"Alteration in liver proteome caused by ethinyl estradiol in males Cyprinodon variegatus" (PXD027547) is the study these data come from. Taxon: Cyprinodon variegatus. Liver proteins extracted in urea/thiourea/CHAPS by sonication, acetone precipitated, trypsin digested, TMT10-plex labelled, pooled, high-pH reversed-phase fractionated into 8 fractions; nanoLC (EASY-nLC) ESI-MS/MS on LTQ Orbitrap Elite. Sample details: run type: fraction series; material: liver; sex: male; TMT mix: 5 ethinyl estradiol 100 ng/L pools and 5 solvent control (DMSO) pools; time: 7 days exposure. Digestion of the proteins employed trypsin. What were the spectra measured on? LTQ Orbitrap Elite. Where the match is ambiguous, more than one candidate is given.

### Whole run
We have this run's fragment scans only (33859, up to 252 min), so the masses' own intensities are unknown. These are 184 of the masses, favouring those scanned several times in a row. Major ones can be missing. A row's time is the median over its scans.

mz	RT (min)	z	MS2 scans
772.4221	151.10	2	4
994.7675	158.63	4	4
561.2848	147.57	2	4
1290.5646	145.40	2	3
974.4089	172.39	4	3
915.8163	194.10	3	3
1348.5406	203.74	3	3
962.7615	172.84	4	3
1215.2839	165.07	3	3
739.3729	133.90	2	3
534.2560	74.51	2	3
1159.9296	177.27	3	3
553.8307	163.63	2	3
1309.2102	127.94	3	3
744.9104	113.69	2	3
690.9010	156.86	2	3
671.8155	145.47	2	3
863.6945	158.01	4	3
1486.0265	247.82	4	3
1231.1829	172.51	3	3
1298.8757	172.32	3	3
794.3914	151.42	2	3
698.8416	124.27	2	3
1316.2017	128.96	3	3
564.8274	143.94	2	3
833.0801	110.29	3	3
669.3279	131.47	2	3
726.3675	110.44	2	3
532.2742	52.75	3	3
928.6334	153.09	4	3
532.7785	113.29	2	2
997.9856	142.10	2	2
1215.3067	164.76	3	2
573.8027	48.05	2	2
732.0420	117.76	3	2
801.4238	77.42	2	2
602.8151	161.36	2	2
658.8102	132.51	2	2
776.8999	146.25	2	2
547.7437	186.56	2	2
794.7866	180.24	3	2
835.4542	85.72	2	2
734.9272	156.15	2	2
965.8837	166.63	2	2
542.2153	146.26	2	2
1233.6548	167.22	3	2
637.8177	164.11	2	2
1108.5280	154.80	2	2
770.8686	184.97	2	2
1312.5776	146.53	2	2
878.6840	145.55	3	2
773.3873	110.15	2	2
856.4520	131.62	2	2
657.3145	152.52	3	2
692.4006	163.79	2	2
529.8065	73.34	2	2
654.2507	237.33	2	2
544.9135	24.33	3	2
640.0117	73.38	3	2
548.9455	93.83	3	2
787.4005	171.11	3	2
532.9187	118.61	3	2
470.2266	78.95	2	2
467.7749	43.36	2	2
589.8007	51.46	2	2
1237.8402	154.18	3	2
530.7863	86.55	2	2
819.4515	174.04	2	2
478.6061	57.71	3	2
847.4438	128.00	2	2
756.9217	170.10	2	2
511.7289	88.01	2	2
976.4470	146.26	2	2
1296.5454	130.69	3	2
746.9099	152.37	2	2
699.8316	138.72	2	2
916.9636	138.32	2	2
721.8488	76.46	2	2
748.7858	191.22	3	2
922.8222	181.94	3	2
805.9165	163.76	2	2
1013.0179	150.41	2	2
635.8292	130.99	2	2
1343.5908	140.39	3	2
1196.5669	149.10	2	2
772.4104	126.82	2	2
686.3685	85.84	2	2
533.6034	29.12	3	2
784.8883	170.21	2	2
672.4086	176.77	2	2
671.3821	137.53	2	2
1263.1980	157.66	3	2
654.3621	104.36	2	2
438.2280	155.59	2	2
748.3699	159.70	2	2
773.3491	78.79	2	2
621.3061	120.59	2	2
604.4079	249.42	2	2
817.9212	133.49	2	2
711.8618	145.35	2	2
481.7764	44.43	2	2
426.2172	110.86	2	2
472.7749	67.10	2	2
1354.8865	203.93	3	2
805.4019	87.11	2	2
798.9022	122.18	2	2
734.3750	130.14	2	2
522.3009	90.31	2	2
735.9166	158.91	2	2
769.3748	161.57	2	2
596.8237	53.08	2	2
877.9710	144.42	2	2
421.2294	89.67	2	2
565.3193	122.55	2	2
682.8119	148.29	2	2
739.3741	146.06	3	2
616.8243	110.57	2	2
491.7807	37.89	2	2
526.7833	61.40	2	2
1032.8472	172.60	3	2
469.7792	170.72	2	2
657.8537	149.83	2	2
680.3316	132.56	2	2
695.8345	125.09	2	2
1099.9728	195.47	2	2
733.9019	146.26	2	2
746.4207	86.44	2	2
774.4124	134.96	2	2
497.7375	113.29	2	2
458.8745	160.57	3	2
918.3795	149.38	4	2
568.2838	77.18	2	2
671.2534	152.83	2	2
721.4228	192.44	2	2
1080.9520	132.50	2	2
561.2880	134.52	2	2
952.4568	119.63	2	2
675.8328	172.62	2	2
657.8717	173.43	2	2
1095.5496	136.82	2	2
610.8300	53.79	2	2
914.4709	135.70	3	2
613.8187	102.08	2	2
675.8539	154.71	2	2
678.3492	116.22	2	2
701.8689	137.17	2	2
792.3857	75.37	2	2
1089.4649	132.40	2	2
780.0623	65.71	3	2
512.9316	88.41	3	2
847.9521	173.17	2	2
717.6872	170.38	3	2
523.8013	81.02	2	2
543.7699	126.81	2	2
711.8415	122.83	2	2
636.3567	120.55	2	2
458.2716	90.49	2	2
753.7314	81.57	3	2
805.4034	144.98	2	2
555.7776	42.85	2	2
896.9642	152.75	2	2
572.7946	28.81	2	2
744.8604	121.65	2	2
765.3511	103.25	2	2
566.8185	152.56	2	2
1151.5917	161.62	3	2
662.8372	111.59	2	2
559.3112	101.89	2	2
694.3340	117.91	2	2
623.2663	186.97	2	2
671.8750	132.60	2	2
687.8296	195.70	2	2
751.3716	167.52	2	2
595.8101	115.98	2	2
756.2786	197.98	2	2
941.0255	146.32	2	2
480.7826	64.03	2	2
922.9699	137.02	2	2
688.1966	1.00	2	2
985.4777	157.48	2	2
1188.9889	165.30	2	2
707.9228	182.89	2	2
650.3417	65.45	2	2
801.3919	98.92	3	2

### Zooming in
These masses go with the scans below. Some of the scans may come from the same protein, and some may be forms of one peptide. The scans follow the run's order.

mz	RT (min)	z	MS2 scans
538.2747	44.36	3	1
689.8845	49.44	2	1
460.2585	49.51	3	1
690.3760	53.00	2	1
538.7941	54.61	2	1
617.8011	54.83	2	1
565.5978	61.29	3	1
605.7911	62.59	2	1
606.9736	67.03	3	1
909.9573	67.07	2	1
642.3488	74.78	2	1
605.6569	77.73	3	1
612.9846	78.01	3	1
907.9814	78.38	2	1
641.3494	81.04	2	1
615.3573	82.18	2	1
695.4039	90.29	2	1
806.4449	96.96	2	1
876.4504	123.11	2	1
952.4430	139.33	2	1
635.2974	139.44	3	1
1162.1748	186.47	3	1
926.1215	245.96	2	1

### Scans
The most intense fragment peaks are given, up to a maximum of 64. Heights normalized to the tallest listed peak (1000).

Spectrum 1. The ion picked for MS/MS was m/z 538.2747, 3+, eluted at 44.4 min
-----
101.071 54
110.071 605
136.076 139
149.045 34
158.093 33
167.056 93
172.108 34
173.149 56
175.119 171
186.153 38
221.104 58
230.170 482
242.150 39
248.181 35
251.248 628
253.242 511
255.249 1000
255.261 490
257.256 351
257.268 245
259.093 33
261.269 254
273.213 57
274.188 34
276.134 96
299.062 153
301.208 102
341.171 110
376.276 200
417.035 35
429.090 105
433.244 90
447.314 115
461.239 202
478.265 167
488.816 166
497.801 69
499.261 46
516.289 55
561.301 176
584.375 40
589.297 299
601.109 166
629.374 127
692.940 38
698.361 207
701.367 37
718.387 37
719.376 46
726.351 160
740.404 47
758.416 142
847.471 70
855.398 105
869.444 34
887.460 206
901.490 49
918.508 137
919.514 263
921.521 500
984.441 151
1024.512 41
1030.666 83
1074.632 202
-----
Fragment matches: 175.12 = y1, 274.19 = y2, 516.29 = y4, 629.37 = y5, 758.42 = y6, 887.46 = y7, 1024.51 = y8, 301.21 = b1, 461.24 = b2, 589.30 = b3, 726.35 = b4, 855.40 = b5, 984.44 = b6, 158.09 = y1-NH3, 499.26 = y4-NH3, 740.40 = y6-H2O, 869.44 = y7-H2O, 273.21 = a1, 433.24 = a2, 561.30 = a3, 698.36 = a4, 101.07 = immonium Q, 110.07 = immonium H, 230.17 = intact tag
Candidates, best first: {"[+229.1629]-AC[+57.0215]QHEELQNVR": "near certain, 99%"}
Source protein: Atlastin GTPase 2 (A0A3Q2EGF1)

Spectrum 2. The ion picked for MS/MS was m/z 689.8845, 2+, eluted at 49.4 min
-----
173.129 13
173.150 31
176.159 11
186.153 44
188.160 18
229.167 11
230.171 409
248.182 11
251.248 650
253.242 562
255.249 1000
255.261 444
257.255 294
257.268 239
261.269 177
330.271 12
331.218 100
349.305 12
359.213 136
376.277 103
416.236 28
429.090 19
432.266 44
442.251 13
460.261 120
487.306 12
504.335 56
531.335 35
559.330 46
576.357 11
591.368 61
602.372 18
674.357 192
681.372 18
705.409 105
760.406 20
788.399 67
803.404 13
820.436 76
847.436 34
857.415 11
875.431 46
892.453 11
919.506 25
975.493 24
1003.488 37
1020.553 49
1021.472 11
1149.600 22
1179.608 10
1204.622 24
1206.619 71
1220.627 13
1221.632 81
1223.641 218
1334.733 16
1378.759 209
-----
Fragment matches: 376.28 = y1, 504.34 = y2, 591.37 = y3, 705.41 = y4, 820.44 = y5, 919.51 = y6, 1020.55 = y7, 359.21 = b1, 460.26 = b2, 559.33 = b3, 674.36 = b4, 788.40 = b5, 875.43 = b6, 1003.49 = b7, 487.31 = y2-NH3, 803.40 = y5-NH3, 442.25 = b2-H2O, 857.42 = b6-H2O, 331.22 = a1, 432.27 = a2, 531.34 = a3, 760.41 = a5, 847.44 = a6, 975.49 = a7, 681.37 = precursor-NH3++, 1378.76 = precursor, 230.17 = intact tag
Candidates, best first: {"[+229.1629]-ETVDNSQK[+229.1629]": "near certain, 99%"}
Source protein: Tyrosine 3-monooxygenase/tryptophan 5-monooxygenase activation protein beta (A0A3Q2DUI8)

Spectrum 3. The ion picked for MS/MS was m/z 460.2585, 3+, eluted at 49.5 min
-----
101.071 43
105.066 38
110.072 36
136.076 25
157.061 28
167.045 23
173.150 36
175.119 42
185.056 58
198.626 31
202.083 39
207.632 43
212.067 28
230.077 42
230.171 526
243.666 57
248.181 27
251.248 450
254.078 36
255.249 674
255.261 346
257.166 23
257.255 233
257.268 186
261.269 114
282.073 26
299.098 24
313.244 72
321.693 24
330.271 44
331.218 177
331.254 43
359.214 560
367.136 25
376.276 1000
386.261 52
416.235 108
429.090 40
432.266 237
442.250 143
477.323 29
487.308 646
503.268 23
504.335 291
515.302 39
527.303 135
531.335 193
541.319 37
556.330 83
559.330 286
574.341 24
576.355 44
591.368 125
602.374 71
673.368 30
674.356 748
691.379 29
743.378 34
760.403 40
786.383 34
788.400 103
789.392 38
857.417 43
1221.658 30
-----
The same neutral mass as scan 2, at another charge and at about the same time. Recurring here: that scan's b1, b3, b4, b5, y1, y2 and y3.
Fragment matches: 376.28 = y1, 504.34 = y2, 591.37 = y3, 359.21 = b1, 559.33 = b3, 674.36 = b4, 788.40 = b5, 487.31 = y2-NH3, 574.34 = y3-NH3, 442.25 = b2-H2O, 541.32 = b3-H2O, 857.42 = b6-H2O, 331.22 = a1, 432.27 = a2, 531.34 = a3, 760.40 = a5, 202.08 = internal NS, 230.08 = internal DN, 101.07 = immonium Q, 230.17 = intact tag
Candidates, best first: {"[+229.1629]-ETVDNSQK[+229.1629]": "near certain, 99%"}
Source protein: Tyrosine 3-monooxygenase/tryptophan 5-monooxygenase activation protein beta (A0A3Q2DUI8)

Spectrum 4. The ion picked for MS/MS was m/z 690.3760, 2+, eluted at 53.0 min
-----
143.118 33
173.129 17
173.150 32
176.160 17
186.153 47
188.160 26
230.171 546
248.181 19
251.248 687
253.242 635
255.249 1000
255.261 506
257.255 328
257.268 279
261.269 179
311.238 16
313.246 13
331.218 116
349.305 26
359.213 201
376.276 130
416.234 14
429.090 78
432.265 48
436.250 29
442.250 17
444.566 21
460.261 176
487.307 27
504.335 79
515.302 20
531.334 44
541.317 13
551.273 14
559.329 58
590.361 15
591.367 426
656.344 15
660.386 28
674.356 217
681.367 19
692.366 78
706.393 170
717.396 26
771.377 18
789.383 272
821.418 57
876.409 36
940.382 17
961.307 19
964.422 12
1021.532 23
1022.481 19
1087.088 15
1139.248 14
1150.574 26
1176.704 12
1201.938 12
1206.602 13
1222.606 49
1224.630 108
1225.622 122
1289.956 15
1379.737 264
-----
Against scan 2, the neutral mass is about 0.98 Da heavier. The peaks in common include scan 2's b1, b2, b3, b4, y1, y2 and y3. Shifted by that mass: that scan's b5 to 789.38, b6 to 876.41, y4 to 706.39, y5 to 821.42, y7 to 1021.53.
Fragment matches: 376.28 = y1, 504.34 = y2, 591.37 = y3, 706.39 = y4, 821.42 = y5, 1021.53 = y7, 359.21 = b1, 460.26 = b2, 559.33 = b3, 674.36 = b4, 789.38 = b5, 876.41 = b6, 487.31 = y2-NH3, 442.25 = b2-H2O, 541.32 = b3-H2O, 656.34 = b4-H2O, 771.38 = b5-H2O, 331.22 = a1, 432.27 = a2, 531.33 = a3, 681.37 = precursor-H2O++, 1379.74 = precursor, 230.17 = intact tag
Candidates, best first: {"[+229.1629]-ETVDN[+0.9840]SQK[+229.1629]": "near certain, 99%"}
Source protein: Tyrosine 3-monooxygenase/tryptophan 5-monooxygenase activation protein beta (A0A3Q2DUI8)

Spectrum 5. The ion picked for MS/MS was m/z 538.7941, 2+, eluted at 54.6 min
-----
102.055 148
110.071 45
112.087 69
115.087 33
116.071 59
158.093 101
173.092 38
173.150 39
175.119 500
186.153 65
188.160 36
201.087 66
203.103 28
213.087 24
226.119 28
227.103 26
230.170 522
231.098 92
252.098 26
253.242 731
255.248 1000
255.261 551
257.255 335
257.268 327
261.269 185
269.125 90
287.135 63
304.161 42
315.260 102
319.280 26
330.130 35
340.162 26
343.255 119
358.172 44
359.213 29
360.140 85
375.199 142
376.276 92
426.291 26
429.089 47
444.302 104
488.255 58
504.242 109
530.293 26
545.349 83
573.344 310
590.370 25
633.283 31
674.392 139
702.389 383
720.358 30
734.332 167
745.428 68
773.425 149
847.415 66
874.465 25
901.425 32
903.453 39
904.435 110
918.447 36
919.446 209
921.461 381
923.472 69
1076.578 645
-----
Fragment matches: 175.12 = y1, 304.16 = y2, 375.20 = y3, 504.24 = y4, 633.28 = y5, 734.33 = y6, 343.26 = b1, 444.30 = b2, 573.34 = b3, 702.39 = b4, 773.43 = b5, 158.09 = y1-NH3, 287.14 = y2-NH3, 358.17 = y3-NH3, 426.29 = b2-H2O, 315.26 = a1, 545.35 = a3, 674.39 = a4, 745.43 = a5, 1076.58 = precursor, 330.13 = internal EEA, 360.14 = internal TEE, 102.06 = immonium E, 112.09 = immonium R-NH3, 230.17 = intact tag
Candidates, best first: {"[+229.1629]-LTEEAER": "very likely, 95%"}
Source protein: Histidine ammonia-lyase (A0A3Q2DZE0)

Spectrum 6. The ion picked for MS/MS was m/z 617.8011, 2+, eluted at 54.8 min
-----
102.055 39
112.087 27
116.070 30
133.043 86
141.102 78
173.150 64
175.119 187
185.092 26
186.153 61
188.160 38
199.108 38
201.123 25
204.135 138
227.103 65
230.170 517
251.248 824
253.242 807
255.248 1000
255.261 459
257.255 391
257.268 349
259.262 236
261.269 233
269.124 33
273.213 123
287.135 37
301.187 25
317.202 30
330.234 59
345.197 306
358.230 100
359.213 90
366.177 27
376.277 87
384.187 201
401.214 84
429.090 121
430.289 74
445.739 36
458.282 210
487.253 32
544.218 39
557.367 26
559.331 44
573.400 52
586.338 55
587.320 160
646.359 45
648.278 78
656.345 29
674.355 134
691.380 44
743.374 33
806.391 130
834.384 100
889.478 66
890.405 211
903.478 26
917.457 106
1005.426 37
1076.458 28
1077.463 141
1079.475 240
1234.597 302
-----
Fragment matches: 175.12 = y1, 401.21 = y3, 648.28 = y5, 890.41 = y7, 345.20 = b1, 458.28 = b2, 587.32 = b3, 674.36 = b4, 834.38 = b5, 287.14 = y2-NH3, 384.19 = y3-NH3, 544.22 = y4-NH3, 656.35 = b4-H2O, 317.20 = a1, 430.29 = a2, 559.33 = a3, 646.36 = a4, 806.39 = a5, 1234.60 = precursor, 102.06 = immonium E, 112.09 = immonium R-NH3, 133.04 = immonium C(cam), 230.17 = intact tag
Candidates, best first: {"[+229.1629]-DLESC[+57.0215]PER": "likely, 80%"}
Source protein: Aspartate aminotransferase (A0A3Q2CY87), if the peptide is right

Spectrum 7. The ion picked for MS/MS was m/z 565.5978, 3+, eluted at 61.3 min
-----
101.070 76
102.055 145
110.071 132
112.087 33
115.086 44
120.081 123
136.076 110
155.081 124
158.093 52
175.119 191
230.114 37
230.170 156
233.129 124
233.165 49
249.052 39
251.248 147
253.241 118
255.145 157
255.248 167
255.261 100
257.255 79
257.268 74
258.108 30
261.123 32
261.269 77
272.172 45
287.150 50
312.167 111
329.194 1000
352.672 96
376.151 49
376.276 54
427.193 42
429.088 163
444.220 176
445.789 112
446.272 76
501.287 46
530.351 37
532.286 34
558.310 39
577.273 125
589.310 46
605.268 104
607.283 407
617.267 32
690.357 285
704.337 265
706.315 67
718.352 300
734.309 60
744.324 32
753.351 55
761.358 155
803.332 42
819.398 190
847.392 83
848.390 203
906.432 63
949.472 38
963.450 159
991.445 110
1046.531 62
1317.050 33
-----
Fragment matches: 175.12 = y1, 272.17 = y2, 329.19 = y3, 444.22 = y4, 607.28 = y5, 704.34 = y6, 352.67 = y6++, 761.36 = y7, 848.39 = y8, 532.29 = b4, 589.31 = b5, 718.35 = b6, 847.39 = b7, 991.45 = b9, 158.09 = y1-NH3, 255.15 = y2-NH3, 312.17 = y3-NH3, 427.19 = y4-NH3, 744.32 = y7-NH3, 233.17 = a2, 690.36 = a6, 819.40 = a7, 963.45 = a9, 155.08 = internal GP, 233.13 = internal PY-CO, 261.12 = internal PY, 376.15 = internal PYD, 102.06 = immonium E, 112.09 = immonium R-NH3, 120.08 = immonium F, 136.08 = immonium Y
Candidates, best first: {"IFRDGEESGPYDGPR": "near certain, 99%"}
Source protein: Protein disulfide-isomerase (A0A3Q2DYC6)

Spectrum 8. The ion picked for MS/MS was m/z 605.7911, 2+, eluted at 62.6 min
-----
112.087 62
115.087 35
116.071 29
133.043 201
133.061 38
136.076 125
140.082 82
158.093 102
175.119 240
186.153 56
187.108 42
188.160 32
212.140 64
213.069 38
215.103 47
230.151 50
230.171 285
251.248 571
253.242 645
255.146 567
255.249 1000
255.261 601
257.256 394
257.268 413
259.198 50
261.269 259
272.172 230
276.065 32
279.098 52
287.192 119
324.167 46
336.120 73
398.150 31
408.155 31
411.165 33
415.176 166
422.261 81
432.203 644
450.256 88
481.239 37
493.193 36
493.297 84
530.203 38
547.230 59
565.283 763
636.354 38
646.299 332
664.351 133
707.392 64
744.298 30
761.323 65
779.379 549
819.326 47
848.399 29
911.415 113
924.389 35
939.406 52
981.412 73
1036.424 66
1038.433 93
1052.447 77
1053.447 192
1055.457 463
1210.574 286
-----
Fragment matches: 175.12 = y1, 272.17 = y2, 432.20 = y3, 547.23 = y4, 646.30 = y5, 761.32 = y6, 924.39 = y7, 287.19 = b1, 450.26 = b2, 565.28 = b3, 664.35 = b4, 779.38 = b5, 939.41 = b6, 158.09 = y1-NH3, 255.15 = y2-NH3, 415.18 = y3-NH3, 530.20 = y4-NH3, 744.30 = y6-NH3, 259.20 = a1, 422.26 = a2, 636.35 = a4, 911.42 = a6, 1210.57 = precursor, 493.19 = internal YDVD, 112.09 = immonium R-NH3, 133.04 = immonium C(cam), 136.08 = immonium Y, 230.17 = intact tag
Candidates, best first: {"[+229.1629]-GYDVDC[+57.0215]PR": "near certain, 99%"}
Source protein: glutamine--fructose-6-phosphate transaminase (isomerizing) (A0A3Q2FRW6)

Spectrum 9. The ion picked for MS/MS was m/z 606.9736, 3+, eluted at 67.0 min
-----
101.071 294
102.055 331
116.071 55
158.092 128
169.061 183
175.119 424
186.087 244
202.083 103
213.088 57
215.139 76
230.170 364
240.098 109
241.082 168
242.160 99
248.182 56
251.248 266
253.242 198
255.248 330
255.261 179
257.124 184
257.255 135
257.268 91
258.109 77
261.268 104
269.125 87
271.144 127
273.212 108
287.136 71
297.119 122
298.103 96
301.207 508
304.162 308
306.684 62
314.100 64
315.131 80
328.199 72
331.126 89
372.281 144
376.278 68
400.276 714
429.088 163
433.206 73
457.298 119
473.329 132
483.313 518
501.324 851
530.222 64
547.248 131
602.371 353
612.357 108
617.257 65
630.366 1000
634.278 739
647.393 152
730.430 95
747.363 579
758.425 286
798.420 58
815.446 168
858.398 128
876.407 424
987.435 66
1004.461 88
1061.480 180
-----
Fragment matches: 175.12 = y1, 304.16 = y2, 433.21 = y3, 547.25 = y4, 634.28 = y5, 747.36 = y6, 876.41 = y7, 1004.46 = y8, 1061.48 = y9, 301.21 = b1, 400.28 = b2, 501.32 = b3, 630.37 = b4, 758.43 = b5, 815.45 = b6, 158.09 = y1-NH3, 287.14 = y2-NH3, 530.22 = y4-NH3, 617.26 = y5-NH3, 858.40 = y7-H2O, 987.44 = y8-NH3, 483.31 = b3-H2O, 612.36 = b4-H2O, 798.42 = b6-NH3, 273.21 = a1, 372.28 = a2, 473.33 = a3, 602.37 = a4, 730.43 = a5, 186.09 = internal QG, 202.08 = internal SN, 240.10 = internal EQ-H2O, 258.11 = internal EQ, 297.12 = internal EQG-H2O, 315.13 = internal EQG, 331.13 = internal SNE, 101.07 = immonium Q, 102.06 = immonium E, 230.17 = intact tag
Candidates, best first: {"[+229.1629]-AVTEQGQELSNEER": "near certain, 99%"}
Source protein: Tyrosine 3-monooxygenase/tryptophan 5-monooxygenase activation protein beta (A0A3Q2DUI8)

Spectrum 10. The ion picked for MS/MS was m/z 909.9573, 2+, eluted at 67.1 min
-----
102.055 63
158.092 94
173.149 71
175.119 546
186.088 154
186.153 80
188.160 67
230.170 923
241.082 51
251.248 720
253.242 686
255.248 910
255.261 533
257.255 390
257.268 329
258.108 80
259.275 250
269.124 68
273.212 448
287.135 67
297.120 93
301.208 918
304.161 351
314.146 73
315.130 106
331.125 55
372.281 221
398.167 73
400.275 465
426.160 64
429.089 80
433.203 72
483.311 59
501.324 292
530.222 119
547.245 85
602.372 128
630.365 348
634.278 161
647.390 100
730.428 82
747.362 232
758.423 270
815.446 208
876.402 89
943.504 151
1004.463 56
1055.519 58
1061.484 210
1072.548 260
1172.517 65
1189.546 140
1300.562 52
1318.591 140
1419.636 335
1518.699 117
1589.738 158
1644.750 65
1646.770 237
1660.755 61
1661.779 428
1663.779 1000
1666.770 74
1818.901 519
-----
Same neutral mass as scan 9, in a different charge state and at about the same time. Recurring here: that scan's y2, y3, y4, y5, y6, y7, y8 and y9.
Fragment matches: 175.12 = y1, 304.16 = y2, 433.20 = y3, 547.25 = y4, 634.28 = y5, 747.36 = y6, 876.40 = y7, 1004.46 = y8, 1061.48 = y9, 1189.55 = y10, 1318.59 = y11, 1419.64 = y12, 1518.70 = y13, 301.21 = b1, 400.28 = b2, 501.32 = b3, 630.37 = b4, 758.42 = b5, 815.45 = b6, 943.50 = b7, 1072.55 = b8, 158.09 = y1-NH3, 287.14 = y2-NH3, 530.22 = y4-NH3, 1172.52 = y10-NH3, 483.31 = b3-H2O, 1055.52 = b8-NH3, 273.21 = a1, 372.28 = a2, 602.37 = a4, 730.43 = a5, 1818.90 = precursor, 186.09 = internal QG, 258.11 = internal EQ, 297.12 = internal EQG-H2O, 314.15 = internal QGQ, 315.13 = internal EQG, 331.13 = internal SNE, 102.06 = immonium E, 230.17 = intact tag
Candidates, best first: {"[+229.1629]-AVTEQGQELSNEER": "near certain, 99%"}
Source protein: Tyrosine 3-monooxygenase/tryptophan 5-monooxygenase activation protein beta (A0A3Q2DUI8)

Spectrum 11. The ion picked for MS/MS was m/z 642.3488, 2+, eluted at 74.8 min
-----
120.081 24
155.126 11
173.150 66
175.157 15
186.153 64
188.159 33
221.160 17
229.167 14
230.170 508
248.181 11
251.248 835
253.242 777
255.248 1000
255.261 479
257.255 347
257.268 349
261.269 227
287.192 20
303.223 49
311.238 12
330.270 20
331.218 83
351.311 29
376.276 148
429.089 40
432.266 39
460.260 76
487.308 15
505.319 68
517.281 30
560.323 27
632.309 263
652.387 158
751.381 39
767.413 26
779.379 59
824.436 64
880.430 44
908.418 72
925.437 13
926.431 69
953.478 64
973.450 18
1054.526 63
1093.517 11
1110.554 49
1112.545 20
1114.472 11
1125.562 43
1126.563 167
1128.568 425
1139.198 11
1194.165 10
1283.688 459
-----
Fragment matches: 376.28 = y1, 505.32 = y2, 652.39 = y3, 767.41 = y4, 824.44 = y5, 953.48 = y6, 331.22 = b1, 460.26 = b2, 517.28 = b3, 632.31 = b4, 779.38 = b5, 908.42 = b6, 487.31 = y2-H2O, 303.22 = a1, 432.27 = a2, 751.38 = a5, 880.43 = a6, 1283.69 = precursor, 120.08 = immonium F, 230.17 = intact tag
Candidates, best first: {"[+229.1629]-TEGDFEK[+229.1629]": "near certain, 99%"}
Source protein: Protein disulfide-isomerase (A0A3Q2DYC6)

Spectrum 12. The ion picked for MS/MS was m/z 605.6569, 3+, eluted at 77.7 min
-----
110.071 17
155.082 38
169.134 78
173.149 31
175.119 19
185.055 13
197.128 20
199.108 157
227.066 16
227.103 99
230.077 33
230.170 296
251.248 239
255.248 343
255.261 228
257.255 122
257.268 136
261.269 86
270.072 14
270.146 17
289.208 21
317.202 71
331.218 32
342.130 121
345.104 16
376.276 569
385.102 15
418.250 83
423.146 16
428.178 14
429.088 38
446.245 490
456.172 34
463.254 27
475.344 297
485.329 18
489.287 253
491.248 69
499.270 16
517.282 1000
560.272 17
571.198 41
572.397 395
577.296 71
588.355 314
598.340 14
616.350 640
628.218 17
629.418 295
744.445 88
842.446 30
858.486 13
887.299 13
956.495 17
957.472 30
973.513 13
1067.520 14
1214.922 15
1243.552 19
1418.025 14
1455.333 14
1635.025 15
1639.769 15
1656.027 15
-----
Fragment matches: 376.28 = y1, 475.34 = y2, 572.40 = y3, 629.42 = y4, 744.45 = y5, 858.49 = y6, 973.51 = y7, 317.20 = b1, 446.25 = b2, 517.28 = b3, 616.35 = b4, 842.45 = b6, 957.47 = b7, 956.50 = y7-NH3, 499.27 = b3-H2O, 598.34 = b4-H2O, 289.21 = a1, 418.25 = a2, 489.29 = a3, 588.36 = a4, 155.08 = internal GP, 169.13 = internal VP-CO, 197.13 = internal VP, 199.11 = internal PE-CO, 227.10 = internal PE, 230.08 = internal DN, 342.13 = internal PED, 345.10 = internal DND, 456.17 = internal PEDN, 571.20 = internal PEDND, 628.22 = internal PEDNDG, 230.17 = intact tag
Candidates, best first: {"[+229.1629]-SEAVPEDNDGPVK[+229.1629]": "near certain, 99%"}
Source protein: Protein disulfide-isomerase (A0A3Q2DYC6)

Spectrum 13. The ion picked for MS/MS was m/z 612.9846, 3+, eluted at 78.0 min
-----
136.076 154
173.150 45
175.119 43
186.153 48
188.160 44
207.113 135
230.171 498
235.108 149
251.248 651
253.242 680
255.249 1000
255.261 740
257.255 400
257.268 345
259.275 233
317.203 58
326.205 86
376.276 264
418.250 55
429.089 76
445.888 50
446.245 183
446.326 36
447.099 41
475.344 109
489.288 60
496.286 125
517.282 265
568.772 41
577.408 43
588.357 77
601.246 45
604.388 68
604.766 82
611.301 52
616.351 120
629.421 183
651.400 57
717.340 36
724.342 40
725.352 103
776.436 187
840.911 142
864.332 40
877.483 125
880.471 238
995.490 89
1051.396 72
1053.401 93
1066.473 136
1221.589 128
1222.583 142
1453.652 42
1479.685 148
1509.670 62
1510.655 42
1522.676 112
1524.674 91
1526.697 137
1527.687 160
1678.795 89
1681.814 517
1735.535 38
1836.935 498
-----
Against scan 12, this peptide measures about 21.98 Da heavier. Shared peaks include scan 12's b1, b2, b3, b4, y1, y2 and y4. Moved by the same mass: that scan's y6 to 880.47, y7 to 995.49.
Fragment matches: 376.28 = y1, 475.34 = y2, 629.42 = y4, 880.47 = y6, 995.49 = y7, 1221.59 = y9, 611.30 = y9++, 317.20 = b1, 446.25 = b2, 517.28 = b3, 616.35 = b4, 418.25 = a2, 489.29 = a3, 588.36 = a4, 1836.94 = precursor, 230.17 = intact tag, 1222.58 = y9 iso1
Candidates, best first: {"[+229.1629]-SEAVPEDNDGPVK[+229.1629] and a sodium ion in place of a proton (+21.982 Da), position not fixed by the fragments": "very likely, 90%"}
Source protein: Protein disulfide-isomerase (A0A3Q2DYC6)

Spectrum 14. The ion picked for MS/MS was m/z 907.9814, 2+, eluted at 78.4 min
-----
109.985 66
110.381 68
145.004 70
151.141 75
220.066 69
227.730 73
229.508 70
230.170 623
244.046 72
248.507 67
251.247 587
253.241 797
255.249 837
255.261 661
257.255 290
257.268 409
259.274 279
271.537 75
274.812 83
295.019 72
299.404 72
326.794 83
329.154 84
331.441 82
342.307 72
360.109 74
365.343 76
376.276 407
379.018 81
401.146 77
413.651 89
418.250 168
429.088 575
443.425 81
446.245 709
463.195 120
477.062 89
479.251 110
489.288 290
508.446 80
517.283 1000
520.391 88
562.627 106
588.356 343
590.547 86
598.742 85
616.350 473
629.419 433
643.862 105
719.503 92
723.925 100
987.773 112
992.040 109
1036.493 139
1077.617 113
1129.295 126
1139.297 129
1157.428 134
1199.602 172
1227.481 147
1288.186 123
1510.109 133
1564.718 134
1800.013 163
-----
Same neutral mass as scan 12, at another charge. Recurring here: scan 12's b2, b3, b4, y1 and y4.
Fragment matches: 376.28 = y1, 629.42 = y4, 1199.60 = y9, 446.25 = b2, 517.28 = b3, 616.35 = b4, 418.25 = a2, 489.29 = a3, 588.36 = a4, 230.17 = intact tag
Candidates, best first: {"[+229.1629]-SEAVPEDNDGPVK[+229.1629]": "very likely, 90%"}
Source protein: Protein disulfide-isomerase (A0A3Q2DYC6)

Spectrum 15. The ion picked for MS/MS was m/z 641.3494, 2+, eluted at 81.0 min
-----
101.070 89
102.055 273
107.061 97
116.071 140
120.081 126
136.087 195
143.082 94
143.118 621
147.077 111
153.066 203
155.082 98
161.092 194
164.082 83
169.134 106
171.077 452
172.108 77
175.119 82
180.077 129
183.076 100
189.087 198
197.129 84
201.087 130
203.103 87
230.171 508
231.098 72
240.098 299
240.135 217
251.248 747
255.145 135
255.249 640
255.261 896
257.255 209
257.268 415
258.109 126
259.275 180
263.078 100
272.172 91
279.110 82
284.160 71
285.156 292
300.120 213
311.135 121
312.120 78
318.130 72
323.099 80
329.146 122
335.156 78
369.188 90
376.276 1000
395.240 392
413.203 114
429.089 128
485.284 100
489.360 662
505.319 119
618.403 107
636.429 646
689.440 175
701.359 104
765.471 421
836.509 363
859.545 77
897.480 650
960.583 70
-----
Fragment matches: 376.28 = y1, 489.36 = y2, 636.43 = y3, 765.47 = y4, 836.51 = y5, 189.09 = b2, 318.13 = b3, 171.08 = b2-H2O, 300.12 = b3-H2O, 161.09 = a2, 311.14 = internal EQA-H2O, 329.15 = internal EQA, 101.07 = immonium Q, 102.06 = immonium E, 120.08 = immonium F, 230.17 = intact tag
Candidates, best first: {"STEQAEFLK[+229.1629]": "near certain, 99%"}
Source protein: Protein disulfide-isomerase (A0A3Q2DYC6)

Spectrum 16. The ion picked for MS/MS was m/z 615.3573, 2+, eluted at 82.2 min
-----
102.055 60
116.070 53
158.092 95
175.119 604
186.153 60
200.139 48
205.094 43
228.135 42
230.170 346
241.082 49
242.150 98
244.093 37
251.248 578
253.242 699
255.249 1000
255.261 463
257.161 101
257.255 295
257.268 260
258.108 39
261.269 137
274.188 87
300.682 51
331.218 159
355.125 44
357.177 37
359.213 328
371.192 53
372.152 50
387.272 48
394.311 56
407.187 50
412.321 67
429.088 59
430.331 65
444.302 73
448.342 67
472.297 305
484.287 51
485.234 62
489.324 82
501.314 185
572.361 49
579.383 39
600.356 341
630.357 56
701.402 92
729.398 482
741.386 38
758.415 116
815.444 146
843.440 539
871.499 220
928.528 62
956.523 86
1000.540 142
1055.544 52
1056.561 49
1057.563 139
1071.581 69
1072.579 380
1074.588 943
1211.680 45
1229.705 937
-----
Fragment matches: 175.12 = y1, 274.19 = y2, 387.27 = y3, 501.31 = y4, 630.36 = y5, 758.42 = y6, 871.50 = y7, 359.21 = b1, 472.30 = b2, 600.36 = b3, 729.40 = b4, 843.44 = b5, 956.52 = b6, 158.09 = y1-NH3, 257.16 = y2-NH3, 484.29 = y4-NH3, 741.39 = y6-NH3, 331.22 = a1, 444.30 = a2, 572.36 = a3, 701.40 = a4, 815.44 = a5, 928.53 = a6, 1229.71 = precursor, 357.18 = internal ENL, 371.19 = internal LQE, 372.15 = internal QEN, 485.23 = internal LQEN, 102.06 = immonium E, 230.17 = intact tag
Candidates, best first: {"[+229.1629]-ELQENLVR": "near certain, 99%"}
Source protein: Histidine ammonia-lyase (A0A3Q2DZE0)

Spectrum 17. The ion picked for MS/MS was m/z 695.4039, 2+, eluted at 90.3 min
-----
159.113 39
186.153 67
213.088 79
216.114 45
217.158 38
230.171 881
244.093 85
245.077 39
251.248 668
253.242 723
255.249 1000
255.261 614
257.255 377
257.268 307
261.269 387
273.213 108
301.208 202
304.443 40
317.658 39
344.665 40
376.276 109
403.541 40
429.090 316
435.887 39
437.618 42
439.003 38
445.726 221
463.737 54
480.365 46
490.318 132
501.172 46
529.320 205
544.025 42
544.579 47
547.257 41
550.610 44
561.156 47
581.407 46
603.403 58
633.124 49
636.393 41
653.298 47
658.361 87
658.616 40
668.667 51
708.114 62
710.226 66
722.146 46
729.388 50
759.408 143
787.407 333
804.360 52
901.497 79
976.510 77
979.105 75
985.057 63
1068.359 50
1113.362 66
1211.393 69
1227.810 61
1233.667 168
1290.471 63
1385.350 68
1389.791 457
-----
Fragment matches: 376.28 = y1, 490.32 = y2, 603.40 = y3, 976.51 = y6, 301.21 = b1, 529.32 = b3, 658.36 = b4, 787.41 = b5, 273.21 = a1, 759.41 = a5, 1389.79 = precursor, 230.17 = intact tag
Candidates, best first: {"[+229.1629]-ALDEEINK[+229.1629]": "very likely, 90%"}
Source protein: glutamine--fructose-6-phosphate transaminase (isomerizing) (A0A3Q2FRW6)

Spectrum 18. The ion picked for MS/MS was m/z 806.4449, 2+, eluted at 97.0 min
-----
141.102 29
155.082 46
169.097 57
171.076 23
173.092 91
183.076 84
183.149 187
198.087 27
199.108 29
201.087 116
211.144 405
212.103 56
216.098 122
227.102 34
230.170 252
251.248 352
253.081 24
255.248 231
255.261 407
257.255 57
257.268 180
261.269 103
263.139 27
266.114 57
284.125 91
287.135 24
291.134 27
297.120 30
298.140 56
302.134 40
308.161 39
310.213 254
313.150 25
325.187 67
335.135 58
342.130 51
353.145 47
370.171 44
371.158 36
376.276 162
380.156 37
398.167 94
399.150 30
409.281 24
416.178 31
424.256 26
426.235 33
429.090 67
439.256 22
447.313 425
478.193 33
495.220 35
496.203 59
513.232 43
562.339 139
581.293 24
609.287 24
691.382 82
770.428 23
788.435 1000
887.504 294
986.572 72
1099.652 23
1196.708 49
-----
Fragment matches: 376.28 = y1, 447.31 = y2, 562.34 = y3, 691.38 = y4, 788.44 = y5, 887.50 = y6, 986.57 = y7, 1099.65 = y8, 1196.71 = y9, 201.09 = b2, 302.13 = b3, 416.18 = b4, 513.23 = b5, 770.43 = y5-H2O, 183.08 = b2-H2O, 284.13 = b3-H2O, 398.17 = b4-H2O, 399.15 = b4-NH3, 495.22 = b5-H2O, 496.20 = b5-NH3, 609.29 = b6-NH3, 173.09 = a2, 183.15 = internal PL-CO, 198.09 = internal TN-H2O, 199.11 = internal PE-CO, 211.14 = internal PL, 212.10 = internal NP, 216.10 = internal TN, 227.10 = internal PE, 287.14 = internal ATN, 310.21 = internal PLV, 313.15 = internal TNP, 325.19 = internal NPL, 342.13 = internal PED, 409.28 = internal PLVV, 424.26 = internal NPLV, 426.24 = internal TNPL, 230.17 = intact tag
Candidates, best first: {"EATNPLVVPEDAK[+229.1629]": "near certain, 99%"}
Source protein: Protein disulfide-isomerase (A0A3Q2DYC6)

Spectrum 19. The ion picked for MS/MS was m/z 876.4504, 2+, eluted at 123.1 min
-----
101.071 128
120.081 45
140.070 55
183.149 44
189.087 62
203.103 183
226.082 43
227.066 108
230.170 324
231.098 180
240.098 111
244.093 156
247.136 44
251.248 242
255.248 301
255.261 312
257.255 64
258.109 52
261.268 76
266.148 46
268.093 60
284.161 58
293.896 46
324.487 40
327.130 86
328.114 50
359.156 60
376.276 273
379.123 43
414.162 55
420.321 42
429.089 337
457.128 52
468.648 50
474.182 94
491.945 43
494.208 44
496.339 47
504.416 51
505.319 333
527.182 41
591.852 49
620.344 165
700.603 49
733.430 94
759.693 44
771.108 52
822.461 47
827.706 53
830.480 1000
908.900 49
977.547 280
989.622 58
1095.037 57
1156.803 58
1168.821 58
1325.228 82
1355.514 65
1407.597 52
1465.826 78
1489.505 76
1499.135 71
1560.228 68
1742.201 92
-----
Fragment matches: 376.28 = y1, 505.32 = y2, 620.34 = y3, 733.43 = y4, 830.48 = y5, 977.55 = y6, 231.10 = b2, 359.16 = b3, 474.18 = b4, 203.10 = a2, 101.07 = immonium Q, 120.08 = immonium F, 230.17 = intact tag
Candidates, best first: {"TEQDTSLFPLDEK[+229.1629]": "near certain, 99%"}
Source protein: glutamine--fructose-6-phosphate transaminase (isomerizing) (A0A3Q2FRW6)

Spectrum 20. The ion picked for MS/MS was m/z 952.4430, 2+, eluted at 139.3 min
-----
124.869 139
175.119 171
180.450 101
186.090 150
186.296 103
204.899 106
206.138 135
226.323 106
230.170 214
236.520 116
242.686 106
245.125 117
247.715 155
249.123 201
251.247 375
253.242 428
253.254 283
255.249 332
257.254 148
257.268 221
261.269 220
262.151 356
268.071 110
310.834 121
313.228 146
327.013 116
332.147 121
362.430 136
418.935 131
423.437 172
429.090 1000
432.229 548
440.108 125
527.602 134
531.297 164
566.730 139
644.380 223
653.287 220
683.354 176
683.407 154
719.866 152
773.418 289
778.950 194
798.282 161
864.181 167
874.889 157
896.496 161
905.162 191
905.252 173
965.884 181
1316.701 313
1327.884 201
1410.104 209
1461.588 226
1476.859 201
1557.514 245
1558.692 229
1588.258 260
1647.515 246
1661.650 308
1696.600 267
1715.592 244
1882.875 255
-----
Fragment matches: 175.12 = y1, 262.15 = y2, 653.29 = y5, 432.23 = b2, 531.30 = b3, 644.38 = b4, 773.42 = b5, 245.13 = y2-NH3, 230.17 = intact tag
Candidates, best first: {"[+229.1629]-SDVLEFTDDDFESR": "near certain, 99%"}
Source protein: Protein disulfide-isomerase (A0A3Q2DYC6)

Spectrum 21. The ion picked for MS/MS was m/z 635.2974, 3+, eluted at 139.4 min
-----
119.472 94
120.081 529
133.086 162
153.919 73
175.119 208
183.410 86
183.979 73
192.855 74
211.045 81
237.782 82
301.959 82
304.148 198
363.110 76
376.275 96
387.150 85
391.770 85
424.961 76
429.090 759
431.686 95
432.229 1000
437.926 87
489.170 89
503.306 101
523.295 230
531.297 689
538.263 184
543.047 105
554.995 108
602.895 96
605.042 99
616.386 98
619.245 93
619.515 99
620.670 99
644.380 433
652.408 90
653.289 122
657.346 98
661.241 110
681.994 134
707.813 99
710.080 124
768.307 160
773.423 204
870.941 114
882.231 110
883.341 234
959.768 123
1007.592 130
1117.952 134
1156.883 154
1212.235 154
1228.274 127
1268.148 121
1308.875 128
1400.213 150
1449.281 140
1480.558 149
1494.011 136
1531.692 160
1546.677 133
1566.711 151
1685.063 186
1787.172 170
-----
The same neutral mass as scan 20, in a different charge state and at about the same time. Recurring here: scan 20's b2, b3, b4, b5, y1 and y5.
Fragment matches: 175.12 = y1, 538.26 = y4, 653.29 = y5, 883.34 = y7, 432.23 = b2, 531.30 = b3, 644.38 = b4, 773.42 = b5, 503.31 = a3, 616.39 = a4, 120.08 = immonium F
Candidates, best first: {"[+229.1629]-SDVLEFTDDDFESR": "near certain, 99%"}
Source protein: Protein disulfide-isomerase (A0A3Q2DYC6)

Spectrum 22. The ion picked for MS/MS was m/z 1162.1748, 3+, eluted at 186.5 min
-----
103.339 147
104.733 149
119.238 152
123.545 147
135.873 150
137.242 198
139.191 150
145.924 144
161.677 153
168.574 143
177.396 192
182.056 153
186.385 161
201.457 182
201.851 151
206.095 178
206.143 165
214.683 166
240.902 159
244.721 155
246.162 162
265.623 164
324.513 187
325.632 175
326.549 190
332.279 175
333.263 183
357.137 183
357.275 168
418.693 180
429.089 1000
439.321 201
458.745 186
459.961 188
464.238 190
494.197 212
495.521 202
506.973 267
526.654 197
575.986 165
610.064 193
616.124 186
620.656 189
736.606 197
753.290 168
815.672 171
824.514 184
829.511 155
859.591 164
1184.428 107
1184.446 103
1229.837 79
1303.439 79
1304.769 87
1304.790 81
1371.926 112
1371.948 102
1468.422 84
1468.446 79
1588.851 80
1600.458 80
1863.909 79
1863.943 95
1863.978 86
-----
Fragment matches: -
Candidates, best first: unknown

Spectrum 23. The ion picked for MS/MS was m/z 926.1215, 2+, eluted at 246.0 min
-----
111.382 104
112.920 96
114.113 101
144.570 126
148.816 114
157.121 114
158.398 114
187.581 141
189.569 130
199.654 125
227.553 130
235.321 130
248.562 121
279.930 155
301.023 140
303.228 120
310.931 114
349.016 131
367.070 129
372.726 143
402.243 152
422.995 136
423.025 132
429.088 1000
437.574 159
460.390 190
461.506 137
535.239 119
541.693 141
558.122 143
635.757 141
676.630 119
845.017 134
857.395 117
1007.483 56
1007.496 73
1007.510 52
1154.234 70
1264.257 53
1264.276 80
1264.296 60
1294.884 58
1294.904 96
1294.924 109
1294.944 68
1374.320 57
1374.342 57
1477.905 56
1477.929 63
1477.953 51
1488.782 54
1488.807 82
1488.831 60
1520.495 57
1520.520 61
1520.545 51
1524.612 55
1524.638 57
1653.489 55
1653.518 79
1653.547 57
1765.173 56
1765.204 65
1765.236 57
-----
Fragment matches: -
Candidates, best first: not identified

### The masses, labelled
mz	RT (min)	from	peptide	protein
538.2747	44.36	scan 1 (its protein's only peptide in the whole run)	[+229.1629]-AC[+57.0215]QHEELQNVR	Atlastin GTPase 2 (A0A3Q2EGF1) (rests on one peptide)
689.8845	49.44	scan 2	[+229.1629]-ETVDNSQK[+229.1629]	Tyrosine 3-monooxygenase/tryptophan 5-monooxygenase activation protein beta (A0A3Q2DUI8)
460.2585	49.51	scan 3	[+229.1629]-ETVDNSQK[+229.1629]	Tyrosine 3-monooxygenase/tryptophan 5-monooxygenase activation protein beta (A0A3Q2DUI8)
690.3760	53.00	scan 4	[+229.1629]-ETVDN[+0.9840]SQK[+229.1629]	Tyrosine 3-monooxygenase/tryptophan 5-monooxygenase activation protein beta (A0A3Q2DUI8)
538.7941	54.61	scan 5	[+229.1629]-LTEEAER	Histidine ammonia-lyase (A0A3Q2DZE0)
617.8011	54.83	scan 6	[+229.1629]-DLESC[+57.0215]PER (uncertain)	Aspartate aminotransferase (A0A3Q2CY87), if the peptide is right
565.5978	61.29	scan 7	IFRDGEESGPYDGPR	Protein disulfide-isomerase (A0A3Q2DYC6)
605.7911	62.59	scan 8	[+229.1629]-GYDVDC[+57.0215]PR	glutamine--fructose-6-phosphate transaminase (isomerizing) (A0A3Q2FRW6)
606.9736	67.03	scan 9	[+229.1629]-AVTEQGQELSNEER	Tyrosine 3-monooxygenase/tryptophan 5-monooxygenase activation protein beta (A0A3Q2DUI8)
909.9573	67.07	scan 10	[+229.1629]-AVTEQGQELSNEER	Tyrosine 3-monooxygenase/tryptophan 5-monooxygenase activation protein beta (A0A3Q2DUI8)
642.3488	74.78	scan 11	[+229.1629]-TEGDFEK[+229.1629]	Protein disulfide-isomerase (A0A3Q2DYC6)
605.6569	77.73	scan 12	[+229.1629]-SEAVPEDNDGPVK[+229.1629]	Protein disulfide-isomerase (A0A3Q2DYC6)
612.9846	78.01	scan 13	[+229.1629]-SEAVPEDNDGPVK[+229.1629], carrying a sodium ion in place of a proton (+21.982 Da) at an undetermined site	Protein disulfide-isomerase (A0A3Q2DYC6)
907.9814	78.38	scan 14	[+229.1629]-SEAVPEDNDGPVK[+229.1629]	Protein disulfide-isomerase (A0A3Q2DYC6)
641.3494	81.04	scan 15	STEQAEFLK[+229.1629]	Protein disulfide-isomerase (A0A3Q2DYC6)
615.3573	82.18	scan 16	[+229.1629]-ELQENLVR	Histidine ammonia-lyase (A0A3Q2DZE0)
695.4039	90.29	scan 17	[+229.1629]-ALDEEINK[+229.1629]	glutamine--fructose-6-phosphate transaminase (isomerizing) (A0A3Q2FRW6)
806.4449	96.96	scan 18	EATNPLVVPEDAK[+229.1629]	Protein disulfide-isomerase (A0A3Q2DYC6)
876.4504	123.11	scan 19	TEQDTSLFPLDEK[+229.1629]	glutamine--fructose-6-phosphate transaminase (isomerizing) (A0A3Q2FRW6)
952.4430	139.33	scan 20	[+229.1629]-SDVLEFTDDDFESR	Protein disulfide-isomerase (A0A3Q2DYC6)
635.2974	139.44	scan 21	[+229.1629]-SDVLEFTDDDFESR	Protein disulfide-isomerase (A0A3Q2DYC6)
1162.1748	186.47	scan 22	no label	-
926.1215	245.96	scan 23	no label	-

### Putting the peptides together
- Scans 2, 3, 4, 9 and 10: 2 peptides of Tyrosine 3-monooxygenase/tryptophan 5-monooxygenase activation protein beta (A0A3Q2DUI8). These scans cover residues 28-41 and 140-147 of its 244 residues.
- Scans 5 and 16: 2 peptides of Histidine ammonia-lyase (A0A3Q2DZE0). These scans cover residues 138-144 and 185-192 of its 654 residues.
- Scans 7, 11, 12, 13, 14, 15, 18, 20 and 21: 6 peptides of Protein disulfide-isomerase (A0A3Q2DYC6). These scans cover residues 17-30, 94-108, 130-136, 154-162, 354-366 and 470-482 of its 494 residues.
- Scans 8, 17 and 19: 3 peptides of glutamine--fructose-6-phosphate transaminase (isomerizing) (A0A3Q2FRW6). These scans cover residues 68-75, 242-254 and 666-673 of its 682 residues.